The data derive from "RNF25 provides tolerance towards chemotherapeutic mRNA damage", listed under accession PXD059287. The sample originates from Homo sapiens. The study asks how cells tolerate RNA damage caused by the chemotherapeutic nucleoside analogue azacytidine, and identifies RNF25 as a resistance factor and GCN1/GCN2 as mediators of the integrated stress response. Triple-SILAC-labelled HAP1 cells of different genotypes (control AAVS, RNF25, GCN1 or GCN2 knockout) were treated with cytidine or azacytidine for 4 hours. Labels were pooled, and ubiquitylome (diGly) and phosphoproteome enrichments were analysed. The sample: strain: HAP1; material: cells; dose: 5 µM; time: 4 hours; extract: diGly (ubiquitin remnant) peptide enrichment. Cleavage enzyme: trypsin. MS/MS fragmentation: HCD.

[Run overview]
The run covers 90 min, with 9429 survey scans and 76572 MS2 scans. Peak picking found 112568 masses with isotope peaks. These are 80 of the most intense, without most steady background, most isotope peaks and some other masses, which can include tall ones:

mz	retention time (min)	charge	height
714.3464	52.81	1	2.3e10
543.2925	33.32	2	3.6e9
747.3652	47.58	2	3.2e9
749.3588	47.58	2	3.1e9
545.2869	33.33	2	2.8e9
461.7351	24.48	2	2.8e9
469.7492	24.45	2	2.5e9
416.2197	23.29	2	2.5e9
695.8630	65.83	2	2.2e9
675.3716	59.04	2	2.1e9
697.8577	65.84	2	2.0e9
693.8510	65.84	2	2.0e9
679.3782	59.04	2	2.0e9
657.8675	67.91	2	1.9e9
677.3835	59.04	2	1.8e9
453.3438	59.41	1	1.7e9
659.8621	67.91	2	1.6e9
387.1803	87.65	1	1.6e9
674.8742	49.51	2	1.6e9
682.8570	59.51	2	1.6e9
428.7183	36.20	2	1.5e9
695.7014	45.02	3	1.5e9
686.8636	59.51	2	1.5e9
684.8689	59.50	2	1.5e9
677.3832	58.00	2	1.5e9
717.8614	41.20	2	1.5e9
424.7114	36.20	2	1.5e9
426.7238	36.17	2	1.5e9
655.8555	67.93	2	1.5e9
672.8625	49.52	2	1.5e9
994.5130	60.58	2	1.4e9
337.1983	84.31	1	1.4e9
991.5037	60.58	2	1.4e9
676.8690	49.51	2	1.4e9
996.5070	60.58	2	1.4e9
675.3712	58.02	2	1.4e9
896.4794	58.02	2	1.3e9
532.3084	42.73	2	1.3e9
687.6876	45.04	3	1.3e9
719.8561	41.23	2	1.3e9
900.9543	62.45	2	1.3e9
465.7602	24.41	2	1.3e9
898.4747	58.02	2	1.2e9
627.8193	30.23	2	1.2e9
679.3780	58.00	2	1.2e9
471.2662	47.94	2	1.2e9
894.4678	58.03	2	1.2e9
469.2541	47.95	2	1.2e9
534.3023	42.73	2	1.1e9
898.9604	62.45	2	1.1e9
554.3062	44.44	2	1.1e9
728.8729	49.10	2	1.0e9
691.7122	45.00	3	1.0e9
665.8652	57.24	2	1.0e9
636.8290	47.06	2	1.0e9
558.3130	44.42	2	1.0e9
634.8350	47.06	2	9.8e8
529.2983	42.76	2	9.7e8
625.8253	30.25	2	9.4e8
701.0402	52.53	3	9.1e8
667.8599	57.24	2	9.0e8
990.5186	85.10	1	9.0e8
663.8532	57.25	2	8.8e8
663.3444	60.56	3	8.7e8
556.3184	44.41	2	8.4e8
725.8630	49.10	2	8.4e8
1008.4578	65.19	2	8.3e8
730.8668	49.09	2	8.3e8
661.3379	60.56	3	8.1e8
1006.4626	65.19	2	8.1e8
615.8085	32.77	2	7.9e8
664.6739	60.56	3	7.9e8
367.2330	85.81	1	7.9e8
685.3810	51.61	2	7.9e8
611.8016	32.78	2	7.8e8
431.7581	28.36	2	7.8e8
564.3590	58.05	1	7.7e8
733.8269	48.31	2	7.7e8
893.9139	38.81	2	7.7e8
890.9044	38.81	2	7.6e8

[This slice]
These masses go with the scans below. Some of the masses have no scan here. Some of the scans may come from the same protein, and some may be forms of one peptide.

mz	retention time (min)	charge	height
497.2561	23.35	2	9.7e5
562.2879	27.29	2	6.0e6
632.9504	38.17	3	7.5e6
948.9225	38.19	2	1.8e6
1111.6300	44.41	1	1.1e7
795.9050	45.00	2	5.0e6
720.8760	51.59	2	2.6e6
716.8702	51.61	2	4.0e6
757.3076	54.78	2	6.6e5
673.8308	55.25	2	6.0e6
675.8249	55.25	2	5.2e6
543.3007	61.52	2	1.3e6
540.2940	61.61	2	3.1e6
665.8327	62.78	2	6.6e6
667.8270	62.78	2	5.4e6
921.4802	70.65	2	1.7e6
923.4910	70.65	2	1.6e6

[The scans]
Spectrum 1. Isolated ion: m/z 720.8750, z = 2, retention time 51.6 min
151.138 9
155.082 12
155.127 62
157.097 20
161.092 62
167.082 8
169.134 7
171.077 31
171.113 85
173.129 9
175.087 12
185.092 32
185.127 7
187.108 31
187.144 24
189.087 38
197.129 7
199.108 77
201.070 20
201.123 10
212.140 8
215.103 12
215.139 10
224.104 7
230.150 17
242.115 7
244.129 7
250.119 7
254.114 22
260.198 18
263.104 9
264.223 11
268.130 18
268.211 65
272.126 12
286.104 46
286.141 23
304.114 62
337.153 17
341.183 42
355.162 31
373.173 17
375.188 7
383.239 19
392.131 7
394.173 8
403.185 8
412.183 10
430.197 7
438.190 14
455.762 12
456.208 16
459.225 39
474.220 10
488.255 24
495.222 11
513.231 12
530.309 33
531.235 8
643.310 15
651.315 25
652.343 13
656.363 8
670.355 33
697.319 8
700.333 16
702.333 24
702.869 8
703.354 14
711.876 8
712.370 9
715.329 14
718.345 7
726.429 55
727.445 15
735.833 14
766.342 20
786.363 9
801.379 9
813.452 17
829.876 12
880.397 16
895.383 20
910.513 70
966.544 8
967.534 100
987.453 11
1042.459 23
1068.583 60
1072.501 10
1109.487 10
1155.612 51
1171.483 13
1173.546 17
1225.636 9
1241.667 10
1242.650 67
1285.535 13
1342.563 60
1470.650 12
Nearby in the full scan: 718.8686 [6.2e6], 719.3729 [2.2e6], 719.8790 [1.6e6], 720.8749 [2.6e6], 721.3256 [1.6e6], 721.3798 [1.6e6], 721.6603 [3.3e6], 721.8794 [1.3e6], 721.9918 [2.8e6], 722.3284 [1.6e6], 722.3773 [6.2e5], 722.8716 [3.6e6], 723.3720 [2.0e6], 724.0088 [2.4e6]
Annotation: 155.08 (int GP); 155.13 (y1); 157.10 (int PS-CO); 161.09 (int ST-CO); 167.08 (int PS-H2O); 169.13 (int PV-CO); 171.08 (int ST-H2O); 171.11 (a2); 185.09 (int PS); 189.09 (int ST); 197.13 (int PV); 199.11 (b2); 224.10 (int GPS-H2O); 242.12 (int GPS); 254.11 (int PSS-H2O); 263.10 (int FD); 268.13 (b3-H2O); 268.21 (y2); 272.13 (int PSS); 286.14 (b3); 355.16 (b4-H2O); 373.17 (b4); 383.24 (y3); 430.20 (int PSSTG); 455.76 (y8++); 456.21 (b5-H2O); 459.23 (int PVFD); 474.22 (b5); 513.23 (b6-H2O); 530.31 (y4); 643.31 (int PSPVFD); 670.36 (y13++); 697.32 (b8-H2O); 711.88 (precursor-H2O++); 712.37 (precursor-NH3++); 715.33 (b8); 726.43 (y6); 910.51 (y8); 967.53 (y9); 1068.58 (y10); 1155.61 (y11); 1173.55 (b12); 1242.65 (y12)
Sequences that fit:
1. TPSSTGPSPVFDIK[Label:13C(6)15N(2)] | 99%
Source protein: Receptor-type tyrosine-protein phosphatase eta (PTPRJ, Q12913)

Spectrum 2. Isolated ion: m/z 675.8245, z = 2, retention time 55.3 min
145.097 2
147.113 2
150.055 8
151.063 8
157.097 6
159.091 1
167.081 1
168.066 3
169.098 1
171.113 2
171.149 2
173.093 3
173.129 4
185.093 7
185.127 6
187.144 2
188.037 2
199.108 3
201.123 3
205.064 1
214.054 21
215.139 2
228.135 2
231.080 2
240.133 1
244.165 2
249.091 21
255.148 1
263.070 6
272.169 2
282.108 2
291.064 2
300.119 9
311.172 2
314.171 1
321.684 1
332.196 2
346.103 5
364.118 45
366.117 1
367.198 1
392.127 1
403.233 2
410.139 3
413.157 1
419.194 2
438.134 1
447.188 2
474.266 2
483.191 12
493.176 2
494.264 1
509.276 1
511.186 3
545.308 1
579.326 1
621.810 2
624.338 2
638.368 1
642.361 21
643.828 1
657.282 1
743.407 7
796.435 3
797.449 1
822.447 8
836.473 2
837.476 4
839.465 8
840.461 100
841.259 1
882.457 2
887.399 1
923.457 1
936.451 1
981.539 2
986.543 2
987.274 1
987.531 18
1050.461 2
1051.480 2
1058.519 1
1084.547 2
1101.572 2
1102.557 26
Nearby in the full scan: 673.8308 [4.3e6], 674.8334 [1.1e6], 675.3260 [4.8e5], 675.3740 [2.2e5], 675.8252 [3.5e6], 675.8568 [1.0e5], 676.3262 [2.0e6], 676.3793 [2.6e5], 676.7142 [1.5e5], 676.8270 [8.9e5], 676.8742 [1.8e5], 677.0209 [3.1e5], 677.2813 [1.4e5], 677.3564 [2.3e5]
Annotation: 169.10 (int PA); 171.11 (int PT-CO); 185.09 (b2-CH4SO); 185.13 (y1); 199.11 (int PT); 231.08 (b2-H2O); 240.13 (int PAA); 249.09 (b2); 263.07 (int M[Oxidation]D); 300.12 (b3-CH4SO); 311.17 (int PAAA); 321.68 (y6++); 332.20 (y2); 346.10 (b3-H2O); 364.12 (b3); 367.20 (int PTPA); 403.23 (y3); 410.14 (int M[Oxidation]DF); 447.19 (b4-CH4SO); 474.27 (y4); 483.19 (a4); 493.18 (b4-H2O); 494.26 (y9++); 509.28 (int PTPAAA); 511.19 (b4); 545.31 (y5); 642.36 (y6); 643.83 (precursor-CH4SO++); 743.41 (y7); 822.45 (y8-H2O); 840.46 (y8); 987.53 (y9); 1084.55 (y10-H2O); 1102.56 (y10)
Sequences that fit:
1. TM[Oxidation]DFPTPAAAFR[Label:13C(6)15N(4)] | 99%
Source protein: NFU1 iron-sulfur cluster scaffold homolog, mitochondrial (NFU1, Q9UMS0)

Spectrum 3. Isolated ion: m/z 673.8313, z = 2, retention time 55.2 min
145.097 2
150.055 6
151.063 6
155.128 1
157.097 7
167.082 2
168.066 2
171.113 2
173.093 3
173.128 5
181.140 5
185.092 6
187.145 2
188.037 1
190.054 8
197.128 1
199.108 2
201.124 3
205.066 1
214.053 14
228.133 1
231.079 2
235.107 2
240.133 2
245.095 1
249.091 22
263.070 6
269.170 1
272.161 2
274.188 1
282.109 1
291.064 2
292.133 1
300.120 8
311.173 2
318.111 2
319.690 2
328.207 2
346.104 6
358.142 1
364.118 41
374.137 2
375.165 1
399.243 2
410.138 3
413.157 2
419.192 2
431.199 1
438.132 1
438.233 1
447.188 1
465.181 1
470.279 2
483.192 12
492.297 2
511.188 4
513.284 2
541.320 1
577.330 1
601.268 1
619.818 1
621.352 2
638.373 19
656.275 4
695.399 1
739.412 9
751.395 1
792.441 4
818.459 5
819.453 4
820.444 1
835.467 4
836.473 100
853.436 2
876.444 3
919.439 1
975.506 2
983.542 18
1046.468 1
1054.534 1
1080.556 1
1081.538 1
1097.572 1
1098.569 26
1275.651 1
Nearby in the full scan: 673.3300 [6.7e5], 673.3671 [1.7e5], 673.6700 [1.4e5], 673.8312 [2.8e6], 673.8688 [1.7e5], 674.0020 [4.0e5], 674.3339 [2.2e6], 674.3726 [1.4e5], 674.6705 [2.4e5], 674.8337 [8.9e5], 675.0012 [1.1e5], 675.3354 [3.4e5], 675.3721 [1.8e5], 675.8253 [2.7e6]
Compared with scan 2, the neutral mass is about 3.99 Da lighter. Shared peaks include that scan's b2, b3 and b4. Shifted by that mass: that scan's y1 to 181.14, y2 to 328.21, y3 to 399.24, y4 to 470.28, y5 to 541.32.
Annotation: 171.11 (int PT-CO); 181.14 (y1); 185.09 (b2-CH4SO); 199.11 (int PT); 231.08 (b2-H2O); 240.13 (int PAA); 249.09 (b2); 263.07 (int M[Oxidation]D); 300.12 (b3-CH4SO); 311.17 (y6-NH3++); 319.69 (y6++); 328.21 (y2); 346.10 (b3-H2O); 364.12 (b3); 399.24 (y3); 410.14 (int M[Oxidation]DF); 438.23 (int PTPAA); 447.19 (b4-CH4SO); 470.28 (y4); 483.19 (a4); 511.19 (b4); 541.32 (y5); 621.35 (y6-NH3); 638.37 (y6); 739.41 (y7); 818.46 (y8-H2O); 819.45 (y8-NH3); 836.47 (y8); 983.54 (y9); 1080.56 (y10-H2O); 1081.54 (y10-NH3); 1098.57 (y10)
Sequences that fit:
1. TM[Oxidation]DFPTPAAAFR[Label:13C(6)] | 99%
Source protein: NFU1 iron-sulfur cluster scaffold homolog, mitochondrial (NFU1, Q9UMS0)

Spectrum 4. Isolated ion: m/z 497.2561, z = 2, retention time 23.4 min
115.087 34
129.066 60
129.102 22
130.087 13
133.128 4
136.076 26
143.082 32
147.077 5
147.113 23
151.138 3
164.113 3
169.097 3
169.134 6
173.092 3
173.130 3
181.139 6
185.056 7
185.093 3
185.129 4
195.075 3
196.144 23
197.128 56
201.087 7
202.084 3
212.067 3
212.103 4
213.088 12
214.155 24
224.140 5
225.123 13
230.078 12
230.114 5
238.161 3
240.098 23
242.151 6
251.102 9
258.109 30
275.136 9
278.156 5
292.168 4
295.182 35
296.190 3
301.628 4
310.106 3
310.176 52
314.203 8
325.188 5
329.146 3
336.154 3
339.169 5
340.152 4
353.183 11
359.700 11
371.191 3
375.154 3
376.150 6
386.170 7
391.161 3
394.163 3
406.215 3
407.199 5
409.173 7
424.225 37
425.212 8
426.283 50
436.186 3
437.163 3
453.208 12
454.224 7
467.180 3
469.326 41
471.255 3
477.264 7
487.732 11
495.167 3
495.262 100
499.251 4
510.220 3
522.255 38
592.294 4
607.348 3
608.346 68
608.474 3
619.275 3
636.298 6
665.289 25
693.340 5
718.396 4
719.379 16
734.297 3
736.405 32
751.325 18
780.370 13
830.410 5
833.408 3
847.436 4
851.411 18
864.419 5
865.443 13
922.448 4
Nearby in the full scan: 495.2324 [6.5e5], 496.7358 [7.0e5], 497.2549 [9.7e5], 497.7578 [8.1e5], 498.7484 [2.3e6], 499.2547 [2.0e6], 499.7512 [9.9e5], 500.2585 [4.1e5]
Annotation: 129.07 (b2); 164.11 (y1-NH3); 181.14 (y1); 230.11 (a3); 238.16 (y2); 240.10 (b3-H2O); 258.11 (b3); 278.16 (y3-NH3); 295.18 (y3); 329.15 (int AEQ); 353.18 (int EQL-H2O); 359.70 (y7-H2O++); 371.19 (int EQL); 386.17 (b4); 406.22 (y4-H2O); 407.20 (y4-NH3); 424.23 (y4); 471.26 (a5); 495.26 (y5); 499.25 (b5); 608.35 (y6); 718.40 (y7-H2O); 719.38 (y7-NH3); 736.41 (y7); 847.44 (y8-H2O); 865.44 (y8)
Sequences that fit:
1. GAEQLAEGGR[Label:13C(6)] | 99%
Source protein: RNA cytosine C(5)-methyltransferase NSUN2 (NSUN2, Q08J23)

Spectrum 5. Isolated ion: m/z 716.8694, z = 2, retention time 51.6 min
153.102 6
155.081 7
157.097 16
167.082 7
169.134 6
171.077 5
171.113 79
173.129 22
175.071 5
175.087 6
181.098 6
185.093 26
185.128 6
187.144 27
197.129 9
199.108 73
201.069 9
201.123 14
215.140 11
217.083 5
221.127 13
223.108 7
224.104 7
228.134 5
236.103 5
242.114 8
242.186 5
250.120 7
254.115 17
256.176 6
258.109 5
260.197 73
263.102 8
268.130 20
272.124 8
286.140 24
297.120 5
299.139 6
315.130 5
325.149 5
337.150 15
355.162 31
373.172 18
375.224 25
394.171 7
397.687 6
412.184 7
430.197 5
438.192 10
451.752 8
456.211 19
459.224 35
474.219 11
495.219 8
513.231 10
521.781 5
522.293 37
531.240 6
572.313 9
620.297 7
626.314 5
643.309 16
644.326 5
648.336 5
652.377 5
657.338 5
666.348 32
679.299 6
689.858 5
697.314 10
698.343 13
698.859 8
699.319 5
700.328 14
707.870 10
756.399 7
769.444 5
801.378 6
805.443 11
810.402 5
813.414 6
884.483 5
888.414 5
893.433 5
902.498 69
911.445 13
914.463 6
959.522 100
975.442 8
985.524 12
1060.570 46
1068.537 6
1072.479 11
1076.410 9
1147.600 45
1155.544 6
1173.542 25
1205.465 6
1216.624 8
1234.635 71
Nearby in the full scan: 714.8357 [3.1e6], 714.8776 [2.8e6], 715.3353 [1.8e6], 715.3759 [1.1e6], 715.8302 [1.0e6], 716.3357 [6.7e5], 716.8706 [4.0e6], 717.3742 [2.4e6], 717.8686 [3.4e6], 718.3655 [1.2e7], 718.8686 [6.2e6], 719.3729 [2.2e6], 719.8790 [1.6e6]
Against scan 1, the neutral mass is about 8.01 Da lighter. The peaks in common include that scan's b2, b3, b4, b5 and b12. Moved by the same mass, divided by the ion's charge: scan 1's y2 to 260.20, y3 to 375.22, y4 to 522.29, y8 to 902.50, y8++ to 451.75.
Annotation: 155.08 (int GP); 157.10 (int PS-CO); 167.08 (int PS-H2O); 169.13 (int PV-CO); 171.11 (a2); 175.07 (int SS); 181.10 (b2-H2O); 185.09 (int PS); 197.13 (int PV); 199.11 (b2); 224.10 (int GPS-H2O); 242.11 (int GPS); 242.19 (y2-H2O); 254.12 (int PSS-H2O); 260.20 (y2); 263.10 (int FD); 268.13 (b3-H2O); 272.12 (int PSS); 286.14 (b3); 355.16 (b4-H2O); 373.17 (b4); 375.22 (y3); 430.20 (int PSSTG); 451.75 (y8++); 456.21 (b5-H2O); 459.22 (int PVFD); 474.22 (b5); 513.23 (b6-H2O); 521.78 (y10-H2O++); 522.29 (y4); 531.24 (b6); 643.31 (int PSPVFD); 657.34 (y13-H2O++); 666.35 (y13++); 697.31 (b8-H2O); 707.87 (precursor-H2O++); 805.44 (y7); 884.48 (y8-H2O); 893.43 (b10-H2O); 902.50 (y8); 911.45 (b10); 959.52 (y9); 1060.57 (y10); 1147.60 (y11); 1173.54 (b12); 1216.62 (y12-H2O); 1234.64 (y12)
Sequences that fit:
1. TPSSTGPSPVFDIK | 99%
Source protein: Receptor-type tyrosine-protein phosphatase eta (PTPRJ, Q12913)

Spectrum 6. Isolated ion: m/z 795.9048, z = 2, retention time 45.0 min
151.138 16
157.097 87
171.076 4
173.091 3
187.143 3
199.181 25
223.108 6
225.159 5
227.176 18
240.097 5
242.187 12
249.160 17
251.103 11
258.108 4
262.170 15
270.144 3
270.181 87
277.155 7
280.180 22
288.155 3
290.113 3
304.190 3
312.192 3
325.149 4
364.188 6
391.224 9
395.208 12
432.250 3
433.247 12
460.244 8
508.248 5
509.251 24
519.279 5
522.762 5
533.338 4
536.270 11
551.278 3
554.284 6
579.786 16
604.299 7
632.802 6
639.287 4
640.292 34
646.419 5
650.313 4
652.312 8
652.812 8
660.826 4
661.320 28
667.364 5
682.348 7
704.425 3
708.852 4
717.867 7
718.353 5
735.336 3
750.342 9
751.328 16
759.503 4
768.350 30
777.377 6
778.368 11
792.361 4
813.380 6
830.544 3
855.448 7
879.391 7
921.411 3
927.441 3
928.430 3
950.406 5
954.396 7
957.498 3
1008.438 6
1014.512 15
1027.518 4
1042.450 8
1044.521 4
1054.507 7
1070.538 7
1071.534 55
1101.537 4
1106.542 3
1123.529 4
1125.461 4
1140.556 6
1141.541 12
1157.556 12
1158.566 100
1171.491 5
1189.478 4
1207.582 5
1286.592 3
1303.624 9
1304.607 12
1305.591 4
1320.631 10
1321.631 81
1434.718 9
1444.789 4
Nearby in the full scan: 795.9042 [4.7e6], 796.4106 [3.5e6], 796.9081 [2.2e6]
Annotation: no ion series assigned
Sequences that fit: no reliable match

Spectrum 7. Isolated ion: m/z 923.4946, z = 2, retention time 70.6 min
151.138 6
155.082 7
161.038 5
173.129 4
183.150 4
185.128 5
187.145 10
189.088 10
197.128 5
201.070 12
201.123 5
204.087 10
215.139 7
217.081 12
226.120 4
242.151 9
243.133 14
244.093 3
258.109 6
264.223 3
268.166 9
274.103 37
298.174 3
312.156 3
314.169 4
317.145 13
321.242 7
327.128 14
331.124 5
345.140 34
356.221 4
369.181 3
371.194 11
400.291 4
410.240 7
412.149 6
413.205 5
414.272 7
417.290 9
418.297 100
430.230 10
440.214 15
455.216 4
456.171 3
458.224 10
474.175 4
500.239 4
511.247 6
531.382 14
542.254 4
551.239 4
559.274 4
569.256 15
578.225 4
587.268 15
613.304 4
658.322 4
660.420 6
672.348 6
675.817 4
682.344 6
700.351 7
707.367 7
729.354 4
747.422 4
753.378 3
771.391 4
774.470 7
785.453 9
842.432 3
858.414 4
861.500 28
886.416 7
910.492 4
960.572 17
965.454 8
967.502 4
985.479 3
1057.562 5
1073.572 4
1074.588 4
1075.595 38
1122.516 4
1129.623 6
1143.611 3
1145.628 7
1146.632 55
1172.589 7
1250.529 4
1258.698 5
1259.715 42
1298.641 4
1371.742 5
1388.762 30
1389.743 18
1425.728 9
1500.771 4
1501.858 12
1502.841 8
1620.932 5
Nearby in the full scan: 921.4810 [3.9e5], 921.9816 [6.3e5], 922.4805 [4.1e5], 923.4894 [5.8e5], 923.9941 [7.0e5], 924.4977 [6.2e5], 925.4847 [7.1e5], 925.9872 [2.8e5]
Annotation: 151.14 (y1); 155.08 (int PG); 185.13 (int AL); 189.09 (a2); 215.14 (int LE-CO); 217.08 (b2); 242.15 (int GAL); 243.13 (int LE); 244.09 (int NE); 258.11 (int EGA); 264.22 (y2); 268.17 (int LPG); 274.10 (b3); 314.17 (int ALE); 317.15 (a4); 321.24 (y3); 327.13 (b4-H2O); 331.12 (int SNE); 345.14 (b4); 356.22 (int LEL); 371.19 (int EGAL); 418.30 (y4); 430.23 (a5); 440.21 (b5-H2O); 458.22 (b5); 531.38 (y5); 559.27 (a6); 569.26 (b6-H2O); 587.27 (b6); 660.42 (y6); 682.34 (b7-H2O); 700.35 (b7); 753.38 (b8-H2O); 771.39 (b8); 774.47 (y7); 861.50 (y8); 886.42 (b9); 960.57 (y9); 985.48 (b10); 1075.60 (y10); 1146.63 (y11); 1259.72 (y12); 1371.74 (y13-NH3); 1388.76 (y13); 1501.86 (y14)
Sequences that fit:
1. SEGALELADVSNELPGLK[Label:2H(4)] | 99%
Source protein: RNA cytosine C(5)-methyltransferase NSUN2 (NSUN2, Q08J23)

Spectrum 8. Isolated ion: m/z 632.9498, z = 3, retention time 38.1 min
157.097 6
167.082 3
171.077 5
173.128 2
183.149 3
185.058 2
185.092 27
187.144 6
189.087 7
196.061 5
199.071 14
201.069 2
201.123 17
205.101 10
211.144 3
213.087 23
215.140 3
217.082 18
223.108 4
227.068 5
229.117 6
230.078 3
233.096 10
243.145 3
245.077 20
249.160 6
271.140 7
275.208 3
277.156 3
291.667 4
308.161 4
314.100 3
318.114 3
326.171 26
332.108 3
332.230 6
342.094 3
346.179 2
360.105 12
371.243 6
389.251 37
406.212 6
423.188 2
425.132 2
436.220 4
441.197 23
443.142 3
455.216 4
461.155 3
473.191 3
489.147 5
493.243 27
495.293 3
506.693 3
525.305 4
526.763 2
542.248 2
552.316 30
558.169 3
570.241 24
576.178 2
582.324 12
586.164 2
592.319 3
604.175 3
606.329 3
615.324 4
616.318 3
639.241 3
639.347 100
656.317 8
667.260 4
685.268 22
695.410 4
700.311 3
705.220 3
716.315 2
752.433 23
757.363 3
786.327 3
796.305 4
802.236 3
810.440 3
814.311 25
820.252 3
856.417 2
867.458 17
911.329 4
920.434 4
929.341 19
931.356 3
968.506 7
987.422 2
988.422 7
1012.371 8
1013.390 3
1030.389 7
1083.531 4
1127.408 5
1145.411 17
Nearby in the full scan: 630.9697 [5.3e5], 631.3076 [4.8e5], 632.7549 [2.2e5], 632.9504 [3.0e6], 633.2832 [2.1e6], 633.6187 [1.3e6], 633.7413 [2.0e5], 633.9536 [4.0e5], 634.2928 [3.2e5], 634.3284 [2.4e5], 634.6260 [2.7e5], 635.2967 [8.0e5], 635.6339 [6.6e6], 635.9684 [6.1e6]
Annotation: 173.13 (int IS-CO); 183.15 (int PL-CO); 185.09 (a2); 189.09 (int DT-CO); 199.07 (int DT-H2O); 201.12 (int IS); 211.14 (int PL); 213.09 (b2); 217.08 (int DT); 227.07 (int DE-H2O); 229.12 (int LD); 245.08 (int DE); 308.16 (b3-H2O); 314.10 (int DTD-H2O); 326.17 (b3); 332.11 (int DTD); 342.09 (int DED-H2O); 360.11 (int DED); 371.24 (y2-H2O); 389.25 (y2); 406.21 (int YK[GG]); 423.19 (b4-H2O); 441.20 (b4); 455.22 (int PLDE); 461.16 (int DEDT); 473.19 (int LDED); 489.15 (int DEDE); 493.24 (int SYK[GG]); 542.25 (a5); 552.32 (y3); 570.24 (b5); 606.33 (int ISYK[GG]); 639.35 (y4); 667.26 (b6-H2O); 685.27 (b6); 752.43 (y5); 796.31 (b7-H2O); 814.31 (b7); 867.46 (y6); 911.33 (b8-H2O); 929.34 (b8); 968.51 (y7); 1012.37 (b9-H2O); 1030.39 (b9); 1083.53 (y8); 1127.41 (b10-H2O); 1145.41 (b10)
Sequences that fit:
1. DPLDEDEDTDISYK[GG]K | 90%
2. DPLDEDEDTDISYKK[GG] | 5%
Same sequence; the site is what is uncertain.
Source protein: Sodium/bile acid cotransporter 4 (SLC10A4, Q96EP9)

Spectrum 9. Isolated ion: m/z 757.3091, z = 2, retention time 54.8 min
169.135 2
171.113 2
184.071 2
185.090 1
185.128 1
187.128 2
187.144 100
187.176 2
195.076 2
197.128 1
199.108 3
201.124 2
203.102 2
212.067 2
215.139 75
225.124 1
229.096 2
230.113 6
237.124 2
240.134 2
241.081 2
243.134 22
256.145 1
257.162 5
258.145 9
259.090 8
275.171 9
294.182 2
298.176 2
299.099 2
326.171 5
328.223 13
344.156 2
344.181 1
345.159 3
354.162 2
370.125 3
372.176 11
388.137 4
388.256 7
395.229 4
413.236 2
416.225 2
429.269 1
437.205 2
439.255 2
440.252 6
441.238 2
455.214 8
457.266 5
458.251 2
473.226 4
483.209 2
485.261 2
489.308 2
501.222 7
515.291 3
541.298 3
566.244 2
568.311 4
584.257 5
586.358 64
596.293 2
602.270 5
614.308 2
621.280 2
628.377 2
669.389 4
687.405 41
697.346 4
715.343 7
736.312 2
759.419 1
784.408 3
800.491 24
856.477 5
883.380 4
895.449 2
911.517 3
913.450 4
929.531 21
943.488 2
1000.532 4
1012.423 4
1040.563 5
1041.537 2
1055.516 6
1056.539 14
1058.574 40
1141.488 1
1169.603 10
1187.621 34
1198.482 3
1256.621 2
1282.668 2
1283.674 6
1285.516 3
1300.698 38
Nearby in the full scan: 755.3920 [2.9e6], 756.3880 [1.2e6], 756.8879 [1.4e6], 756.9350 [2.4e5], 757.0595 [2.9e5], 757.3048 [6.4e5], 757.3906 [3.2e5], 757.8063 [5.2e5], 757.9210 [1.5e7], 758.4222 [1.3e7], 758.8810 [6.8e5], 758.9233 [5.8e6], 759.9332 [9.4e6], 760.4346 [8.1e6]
Annotation: 212.07 (b2-NH3); 229.10 (b2); 299.10 (b3-NH3); 621.28 (y4); 736.31 (y5); 883.38 (y6); 1012.42 (y7); 1198.48 (y9); 1285.52 (y10)
Sequences that fit:
1. NNSGEEFDC[+125.0477]AFR | 90%
Source protein: RNA cytosine C(5)-methyltransferase NSUN2 (NSUN2, Q08J23)
Probable second peptide in the scan: TILEEEITPTIQK (2+), giving 215.14 (b2); 275.17 (y2); 328.22 (b3); 388.26 (y3); 457.27 (b4); 489.31 (y4); 586.36 (y5); 687.41 (y6); 800.49 (y7); 929.53 (y8); 1058.57 (y9); 1187.62 (y10); 1300.70 (y11)

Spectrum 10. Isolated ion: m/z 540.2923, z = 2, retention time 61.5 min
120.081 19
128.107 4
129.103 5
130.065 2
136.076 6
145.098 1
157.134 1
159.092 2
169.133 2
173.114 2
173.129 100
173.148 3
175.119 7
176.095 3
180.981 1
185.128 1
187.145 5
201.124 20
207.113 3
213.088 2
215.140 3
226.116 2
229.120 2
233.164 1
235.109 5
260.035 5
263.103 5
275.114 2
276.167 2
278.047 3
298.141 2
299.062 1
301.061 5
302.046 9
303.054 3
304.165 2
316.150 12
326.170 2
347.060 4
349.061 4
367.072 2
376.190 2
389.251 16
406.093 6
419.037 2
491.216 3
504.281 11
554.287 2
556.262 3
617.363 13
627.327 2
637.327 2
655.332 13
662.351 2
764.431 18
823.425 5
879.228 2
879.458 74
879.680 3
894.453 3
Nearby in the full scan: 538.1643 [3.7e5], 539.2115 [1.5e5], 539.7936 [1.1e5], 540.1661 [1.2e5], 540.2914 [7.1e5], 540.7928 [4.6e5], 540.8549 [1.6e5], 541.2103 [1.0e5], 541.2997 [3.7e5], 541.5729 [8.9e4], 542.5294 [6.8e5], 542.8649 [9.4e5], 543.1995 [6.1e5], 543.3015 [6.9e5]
Annotation: 120.08 (immonium F); 173.13 (a2); 175.12 (y1); 187.15 (int LT-CO); 201.12 (b2); 215.14 (int LT); 229.12 (int ID); 235.11 (int DF-CO); 263.10 (int DF); 276.17 (y2); 298.14 (b3-H2O); 316.15 (b3); 376.19 (int DFI); 389.25 (y3); 491.22 (int DFID); 504.28 (y4); 617.36 (y5); 764.43 (y6); 879.46 (y7)
Sequences that fit:
1. TVDFIDLTR | 99%
Source protein: Isoform 5 of SUMO-interacting motif-containing protein 1 (SIMC1, Q8NDZ2-5)

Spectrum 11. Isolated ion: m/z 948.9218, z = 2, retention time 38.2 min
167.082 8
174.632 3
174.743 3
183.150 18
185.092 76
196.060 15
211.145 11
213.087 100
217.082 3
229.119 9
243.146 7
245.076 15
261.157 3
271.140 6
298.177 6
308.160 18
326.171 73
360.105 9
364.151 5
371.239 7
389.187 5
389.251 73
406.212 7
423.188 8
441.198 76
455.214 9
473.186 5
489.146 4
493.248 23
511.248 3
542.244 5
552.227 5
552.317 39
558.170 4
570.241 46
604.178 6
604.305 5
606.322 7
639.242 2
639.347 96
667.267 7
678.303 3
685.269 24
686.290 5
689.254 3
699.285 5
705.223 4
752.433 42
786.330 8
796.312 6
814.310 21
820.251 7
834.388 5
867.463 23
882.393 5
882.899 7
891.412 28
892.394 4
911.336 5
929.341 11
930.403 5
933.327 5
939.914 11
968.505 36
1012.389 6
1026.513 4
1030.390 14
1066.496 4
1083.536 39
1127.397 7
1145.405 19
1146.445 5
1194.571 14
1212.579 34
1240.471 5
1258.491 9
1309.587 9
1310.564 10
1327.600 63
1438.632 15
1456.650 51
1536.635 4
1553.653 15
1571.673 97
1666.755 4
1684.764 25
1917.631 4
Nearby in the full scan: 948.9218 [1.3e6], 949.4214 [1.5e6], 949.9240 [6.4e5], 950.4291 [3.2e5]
The same neutral mass as scan 8, in a different charge state and at about the same time. The peaks in common include that scan's b10, y2, y3, y4, y5, y6, y7 and y8.
Annotation: 183.15 (int PL-CO); 185.09 (a2); 211.15 (int PL); 213.09 (b2); 217.08 (int DT); 229.12 (int LD); 245.08 (int DE); 298.18 (a3); 308.16 (b3-H2O); 326.17 (b3); 360.11 (int DED); 371.24 (y2-H2O); 389.25 (y2); 406.21 (int YK[GG]); 423.19 (b4-H2O); 441.20 (b4); 455.21 (int PLDE); 473.19 (int LDED); 489.15 (int DEDE); 542.24 (a5); 552.23 (b5-H2O); 552.32 (y3); 570.24 (b5); 606.32 (int ISYK[GG]); 639.35 (y4); 667.27 (b6-H2O); 685.27 (b6); 699.29 (int PLDEDE); 752.43 (y5); 786.33 (y12++); 796.31 (b7-H2O); 814.31 (b7); 867.46 (y6); 882.39 (y14-H2O++); 882.90 (y14-NH3++); 891.41 (y14++); 911.34 (b8-H2O); 929.34 (b8); 939.91 (precursor-H2O++); 968.51 (y7); 1012.39 (b9-H2O); 1030.39 (b9); 1066.50 (y8-NH3); 1083.54 (y8); 1127.40 (b10-H2O); 1145.41 (b10); 1194.57 (y9-H2O); 1212.58 (y9); 1240.47 (b11-H2O); 1258.49 (b11); 1309.59 (y10-H2O); 1310.56 (y10-NH3); 1327.60 (y10); 1438.63 (y11-H2O); 1456.65 (y11); 1553.65 (y12-H2O); 1571.67 (y12); 1666.76 (y13-H2O); 1684.76 (y13)
Sequences that fit:
1. DPLDEDEDTDISYK[GG]K | 85%
2. DPLDEDEDTDISYKK[GG] | 15%
Same sequence; the site is what is uncertain.
Source protein: Sodium/bile acid cotransporter 4 (SLC10A4, Q96EP9)

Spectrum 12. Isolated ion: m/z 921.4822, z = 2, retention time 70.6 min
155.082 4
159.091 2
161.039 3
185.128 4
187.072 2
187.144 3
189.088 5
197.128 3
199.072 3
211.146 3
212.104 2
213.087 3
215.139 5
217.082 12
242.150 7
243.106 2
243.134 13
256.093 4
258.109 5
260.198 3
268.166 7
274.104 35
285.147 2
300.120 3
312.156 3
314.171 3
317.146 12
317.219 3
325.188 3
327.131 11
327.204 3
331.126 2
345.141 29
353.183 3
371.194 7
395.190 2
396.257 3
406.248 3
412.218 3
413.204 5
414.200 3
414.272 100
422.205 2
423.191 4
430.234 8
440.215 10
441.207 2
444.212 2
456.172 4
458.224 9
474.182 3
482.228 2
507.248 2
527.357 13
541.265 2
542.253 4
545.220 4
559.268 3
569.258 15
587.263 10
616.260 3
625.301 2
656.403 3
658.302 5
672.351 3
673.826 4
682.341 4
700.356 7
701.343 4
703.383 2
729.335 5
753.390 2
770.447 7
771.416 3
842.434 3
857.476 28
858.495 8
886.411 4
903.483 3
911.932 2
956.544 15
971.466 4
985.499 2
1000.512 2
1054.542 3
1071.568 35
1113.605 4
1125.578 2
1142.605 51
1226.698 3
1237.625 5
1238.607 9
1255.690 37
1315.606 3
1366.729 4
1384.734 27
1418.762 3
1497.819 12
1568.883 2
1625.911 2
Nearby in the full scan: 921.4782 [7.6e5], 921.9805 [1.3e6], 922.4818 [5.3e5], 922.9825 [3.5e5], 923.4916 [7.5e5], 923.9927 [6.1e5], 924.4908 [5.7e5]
Relative to scan 7, this peptide measures about 4.02 Da lighter. Recurring here: scan 7's b2, b3, b4, b5, b6, b7, b9 and b10. Shifted by that mass: scan 7's y2 to 260.20, y3 to 317.22, y4 to 414.27, y5 to 527.36, y6 to 656.40.
Annotation: 155.08 (int PG); 185.13 (int AL); 187.07 (int EG); 189.09 (a2); 199.07 (b2-H2O); 211.15 (int LP); 215.14 (int LE-CO); 217.08 (b2); 242.15 (int GAL); 243.13 (int LE); 256.09 (b3-H2O); 258.11 (int EGA); 260.20 (y2); 268.17 (int LPG); 274.10 (b3); 314.17 (int ALE); 317.15 (a4); 317.22 (y3); 327.13 (b4-H2O); 331.13 (int SNE); 345.14 (b4); 371.19 (int EGAL); 414.27 (y4); 430.23 (a5); 440.22 (b5-H2O); 444.21 (int SNEL); 458.22 (b5); 527.36 (y5); 569.26 (b6-H2O); 587.26 (b6); 656.40 (y6); 682.34 (b7-H2O); 700.36 (b7); 770.45 (y7); 857.48 (y8); 886.41 (b9); 956.54 (y9); 985.50 (b10); 1054.54 (y10-NH3); 1071.57 (y10); 1125.58 (y11-NH3); 1142.61 (y11); 1255.69 (y12); 1315.61 (b13); 1366.73 (y13-H2O); 1384.73 (y13); 1497.82 (y14)
Sequences that fit:
1. SEGALELADVSNELPGLK | 99%
Source protein: RNA cytosine C(5)-methyltransferase NSUN2 (NSUN2, Q08J23)

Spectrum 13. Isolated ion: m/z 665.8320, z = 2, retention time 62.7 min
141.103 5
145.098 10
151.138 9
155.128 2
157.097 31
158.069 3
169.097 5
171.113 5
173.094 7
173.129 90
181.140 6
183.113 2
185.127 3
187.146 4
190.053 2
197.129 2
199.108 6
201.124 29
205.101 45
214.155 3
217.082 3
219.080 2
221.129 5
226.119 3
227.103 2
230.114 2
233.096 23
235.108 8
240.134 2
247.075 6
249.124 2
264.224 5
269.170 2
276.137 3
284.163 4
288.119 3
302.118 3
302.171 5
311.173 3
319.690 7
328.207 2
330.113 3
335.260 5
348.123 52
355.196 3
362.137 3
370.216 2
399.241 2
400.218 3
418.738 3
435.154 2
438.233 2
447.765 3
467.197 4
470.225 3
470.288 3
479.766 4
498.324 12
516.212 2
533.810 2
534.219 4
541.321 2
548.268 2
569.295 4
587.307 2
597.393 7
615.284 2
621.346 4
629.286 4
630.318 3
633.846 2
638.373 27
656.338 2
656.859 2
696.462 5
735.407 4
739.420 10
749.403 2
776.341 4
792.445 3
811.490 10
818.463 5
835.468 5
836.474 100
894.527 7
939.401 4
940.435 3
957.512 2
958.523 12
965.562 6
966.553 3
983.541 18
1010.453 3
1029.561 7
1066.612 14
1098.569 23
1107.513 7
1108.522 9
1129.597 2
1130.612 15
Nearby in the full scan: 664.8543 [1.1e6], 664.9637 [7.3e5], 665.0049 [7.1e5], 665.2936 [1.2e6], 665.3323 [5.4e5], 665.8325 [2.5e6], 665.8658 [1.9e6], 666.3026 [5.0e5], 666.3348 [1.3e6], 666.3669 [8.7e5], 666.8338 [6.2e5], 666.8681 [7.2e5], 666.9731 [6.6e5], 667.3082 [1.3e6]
Compared with scan 3, this peptide measures about 16.00 Da lighter. The peaks in common include scan 3's y3, y5, y6, y6++, y7, y8, y9 and y10. Moved by the same mass: scan 3's b2 to 233.10, b3 to 348.12.
Annotation: 141.10 (int PA-CO); 169.10 (int PA); 171.11 (int PT-CO); 181.14 (y1); 199.11 (int PT); 205.10 (a2); 219.08 (int MD-CO); 233.10 (b2); 240.13 (int PAA); 247.08 (int MD); 311.17 (y6-NH3++); 319.69 (y6++); 328.21 (y2); 330.11 (b3-H2O); 348.12 (b3); 370.22 (y7++); 399.24 (y3); 418.74 (y8++); 438.23 (int PTPAA); 541.32 (y5); 621.35 (y6-NH3); 638.37 (y6); 739.42 (y7); 818.46 (y8-H2O); 836.47 (y8); 983.54 (y9); 1098.57 (y10)
Sequences that fit:
1. TMDFPTPAAAFR[Label:13C(6)] | 99%
Source protein: NFU1 iron-sulfur cluster scaffold homolog, mitochondrial (NFU1, Q9UMS0)

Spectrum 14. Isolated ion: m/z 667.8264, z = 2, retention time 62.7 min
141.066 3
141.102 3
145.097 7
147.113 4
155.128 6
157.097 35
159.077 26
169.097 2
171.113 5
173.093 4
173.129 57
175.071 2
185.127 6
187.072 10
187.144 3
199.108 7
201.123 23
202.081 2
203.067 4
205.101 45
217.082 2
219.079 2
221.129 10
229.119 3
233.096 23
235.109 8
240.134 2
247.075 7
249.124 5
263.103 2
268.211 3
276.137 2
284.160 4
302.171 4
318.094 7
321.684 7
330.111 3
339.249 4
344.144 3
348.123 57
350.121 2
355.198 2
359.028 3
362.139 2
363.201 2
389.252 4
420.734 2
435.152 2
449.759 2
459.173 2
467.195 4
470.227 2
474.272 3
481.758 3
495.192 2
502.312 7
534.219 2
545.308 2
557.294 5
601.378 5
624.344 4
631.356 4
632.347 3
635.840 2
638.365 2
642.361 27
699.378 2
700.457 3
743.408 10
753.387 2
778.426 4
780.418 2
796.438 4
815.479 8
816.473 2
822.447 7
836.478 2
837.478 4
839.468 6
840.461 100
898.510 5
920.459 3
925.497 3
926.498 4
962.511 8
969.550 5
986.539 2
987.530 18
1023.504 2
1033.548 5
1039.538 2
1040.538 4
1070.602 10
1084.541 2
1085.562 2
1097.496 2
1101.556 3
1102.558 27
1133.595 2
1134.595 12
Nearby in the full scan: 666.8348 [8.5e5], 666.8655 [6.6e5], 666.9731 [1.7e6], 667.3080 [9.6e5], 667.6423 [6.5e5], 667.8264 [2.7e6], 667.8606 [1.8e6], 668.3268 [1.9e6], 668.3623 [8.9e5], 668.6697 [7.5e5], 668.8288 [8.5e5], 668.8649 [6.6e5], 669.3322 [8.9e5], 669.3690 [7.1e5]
Compared with scan 2, the neutral mass is about 16.00 Da lighter. The peaks in common include that scan's y4, y5, y6, y6++, y7, y8, y9 and y10. Shifted by that mass: that scan's b2 to 233.10, b3 to 348.12, b4 to 495.19.
Annotation: 141.10 (int PA-CO); 169.10 (int PA); 171.11 (int PT-CO); 185.13 (y1); 199.11 (int PT); 205.10 (a2); 219.08 (int MD-CO); 233.10 (b2); 235.11 (int DF-CO); 240.13 (int PAA); 247.08 (int MD); 263.10 (int DF); 321.68 (y6++); 330.11 (b3-H2O); 348.12 (b3); 363.20 (y7-H2O++); 420.73 (y8++); 467.20 (a4); 474.27 (y4); 495.19 (b4); 545.31 (y5); 642.36 (y6); 743.41 (y7); 822.45 (y8-H2O); 840.46 (y8); 987.53 (y9); 1084.54 (y10-H2O); 1102.56 (y10)
Sequences that fit:
1. TMDFPTPAAAFR[Label:13C(6)15N(4)] | 99%
Source protein: NFU1 iron-sulfur cluster scaffold homolog, mitochondrial (NFU1, Q9UMS0)

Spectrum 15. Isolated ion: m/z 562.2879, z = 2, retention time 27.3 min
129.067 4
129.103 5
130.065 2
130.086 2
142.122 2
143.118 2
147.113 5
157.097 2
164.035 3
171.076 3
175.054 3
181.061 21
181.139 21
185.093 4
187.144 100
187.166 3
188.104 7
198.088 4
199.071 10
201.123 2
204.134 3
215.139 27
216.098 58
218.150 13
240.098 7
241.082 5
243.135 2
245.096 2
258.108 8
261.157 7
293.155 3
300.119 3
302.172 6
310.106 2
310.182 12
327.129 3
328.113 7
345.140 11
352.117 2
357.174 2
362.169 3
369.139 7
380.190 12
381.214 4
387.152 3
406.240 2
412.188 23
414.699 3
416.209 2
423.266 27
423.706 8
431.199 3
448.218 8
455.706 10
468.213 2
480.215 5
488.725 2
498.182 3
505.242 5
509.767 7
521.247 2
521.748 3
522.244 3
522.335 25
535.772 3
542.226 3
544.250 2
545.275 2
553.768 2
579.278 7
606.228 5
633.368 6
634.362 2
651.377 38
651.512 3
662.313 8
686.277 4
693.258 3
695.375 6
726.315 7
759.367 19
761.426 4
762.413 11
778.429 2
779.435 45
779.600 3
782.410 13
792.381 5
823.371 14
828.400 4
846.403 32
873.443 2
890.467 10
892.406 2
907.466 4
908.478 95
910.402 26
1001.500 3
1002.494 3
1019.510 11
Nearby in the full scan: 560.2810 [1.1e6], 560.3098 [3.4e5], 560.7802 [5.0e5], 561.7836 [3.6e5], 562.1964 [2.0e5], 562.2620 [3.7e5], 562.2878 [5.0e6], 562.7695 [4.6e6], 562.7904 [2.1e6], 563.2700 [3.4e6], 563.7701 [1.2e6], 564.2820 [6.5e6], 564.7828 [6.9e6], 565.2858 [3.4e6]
Annotation: no ion series assigned
Sequences that fit: unidentified
Some peaks fit a peptide that may have been co-isolated: TISPM[Oxidation]VM[Oxidation]DAK (2+), giving 147.11 (y1); 215.14 (b2); 218.15 (y2); 302.17 (b3); 480.22 (y4); 579.28 (y5); 726.32 (y6); 823.37 (y7); 910.40 (y8)

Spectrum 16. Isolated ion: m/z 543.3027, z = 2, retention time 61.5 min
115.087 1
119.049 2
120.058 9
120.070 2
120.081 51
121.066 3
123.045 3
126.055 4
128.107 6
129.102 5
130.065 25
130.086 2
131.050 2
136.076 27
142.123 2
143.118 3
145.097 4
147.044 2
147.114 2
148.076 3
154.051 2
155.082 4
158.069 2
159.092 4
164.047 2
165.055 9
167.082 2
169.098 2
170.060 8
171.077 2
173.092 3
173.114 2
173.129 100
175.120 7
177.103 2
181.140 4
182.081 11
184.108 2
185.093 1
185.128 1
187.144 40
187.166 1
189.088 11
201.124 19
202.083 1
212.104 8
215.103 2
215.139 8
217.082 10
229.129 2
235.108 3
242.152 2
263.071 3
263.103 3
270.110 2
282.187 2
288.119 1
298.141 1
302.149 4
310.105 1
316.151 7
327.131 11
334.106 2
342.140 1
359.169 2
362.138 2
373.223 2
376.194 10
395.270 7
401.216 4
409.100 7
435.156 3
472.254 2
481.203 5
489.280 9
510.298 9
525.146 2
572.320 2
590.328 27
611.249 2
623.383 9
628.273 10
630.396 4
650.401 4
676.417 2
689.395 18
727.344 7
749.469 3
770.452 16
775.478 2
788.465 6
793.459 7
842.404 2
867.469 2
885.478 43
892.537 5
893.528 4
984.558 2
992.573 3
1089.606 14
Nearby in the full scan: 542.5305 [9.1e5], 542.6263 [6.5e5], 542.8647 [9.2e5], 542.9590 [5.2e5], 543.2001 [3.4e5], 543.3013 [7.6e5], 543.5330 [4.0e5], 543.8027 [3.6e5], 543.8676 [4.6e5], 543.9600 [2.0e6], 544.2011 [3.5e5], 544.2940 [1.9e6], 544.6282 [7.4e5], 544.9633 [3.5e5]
Relative to scan 10, the neutral mass is about 6.02 Da heavier. Recurring here: that scan's b2 and b3. Moved by the same mass: that scan's y1 to 181.14, y2 to 282.19, y3 to 395.27, y4 to 510.30, y5 to 623.38.
Annotation: 120.08 (immonium F); 173.13 (a2); 181.14 (y1); 201.12 (b2); 282.19 (y2); 298.14 (b3-H2O); 316.15 (b3); 395.27 (y3); 510.30 (y4); 623.38 (y5); 770.45 (y6); 867.47 (y7-H2O); 885.48 (y7)
Sequences that fit:
1. TVDFIDLTR[Label:13C(6)] | 99%
Source protein: Isoform 5 of SUMO-interacting motif-containing protein 1 (SIMC1, Q8NDZ2-5)

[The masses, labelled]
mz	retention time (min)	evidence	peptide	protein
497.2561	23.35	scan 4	GAEQLAEGGR[Label:13C(6)]	NSUN2
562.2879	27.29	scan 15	no label	-
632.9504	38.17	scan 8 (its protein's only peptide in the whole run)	DPLDEDEDTDISYK[GG]K (site uncertain)	SLC10A4 (rests on one peptide)
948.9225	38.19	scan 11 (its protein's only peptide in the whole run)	DPLDEDEDTDISYK[GG]K (site uncertain)	SLC10A4 (rests on one peptide)
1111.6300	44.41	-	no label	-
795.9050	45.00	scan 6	no label	-
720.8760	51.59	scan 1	TPSSTGPSPVFDIK[Label:13C(6)15N(2)]	PTPRJ
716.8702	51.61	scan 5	TPSSTGPSPVFDIK	PTPRJ
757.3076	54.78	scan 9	NNSGEEFDC[+125.0477]AFR	NSUN2
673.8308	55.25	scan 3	TM[Oxidation]DFPTPAAAFR[Label:13C(6)]	NFU1
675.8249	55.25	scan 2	TM[Oxidation]DFPTPAAAFR[Label:13C(6)15N(4)]	NFU1
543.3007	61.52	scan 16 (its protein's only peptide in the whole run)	TVDFIDLTR[Label:13C(6)]	SIMC1 (rests on one peptide)
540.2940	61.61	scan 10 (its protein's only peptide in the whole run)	TVDFIDLTR	SIMC1 (rests on one peptide)
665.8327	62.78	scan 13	TMDFPTPAAAFR[Label:13C(6)]	NFU1
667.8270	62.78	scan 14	TMDFPTPAAAFR[Label:13C(6)15N(4)]	NFU1
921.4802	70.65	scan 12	SEGALELADVSNELPGLK	NSUN2
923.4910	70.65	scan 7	SEGALELADVSNELPGLK[Label:2H(4)]	NSUN2

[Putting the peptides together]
- Scans 4, 7, 9 and 12: 3 peptides of RNA cytosine C(5)-methyltransferase NSUN2 (NSUN2, Q08J23). These scans cover residues 306-315, 339-356 and 591-602 of its 767 residues.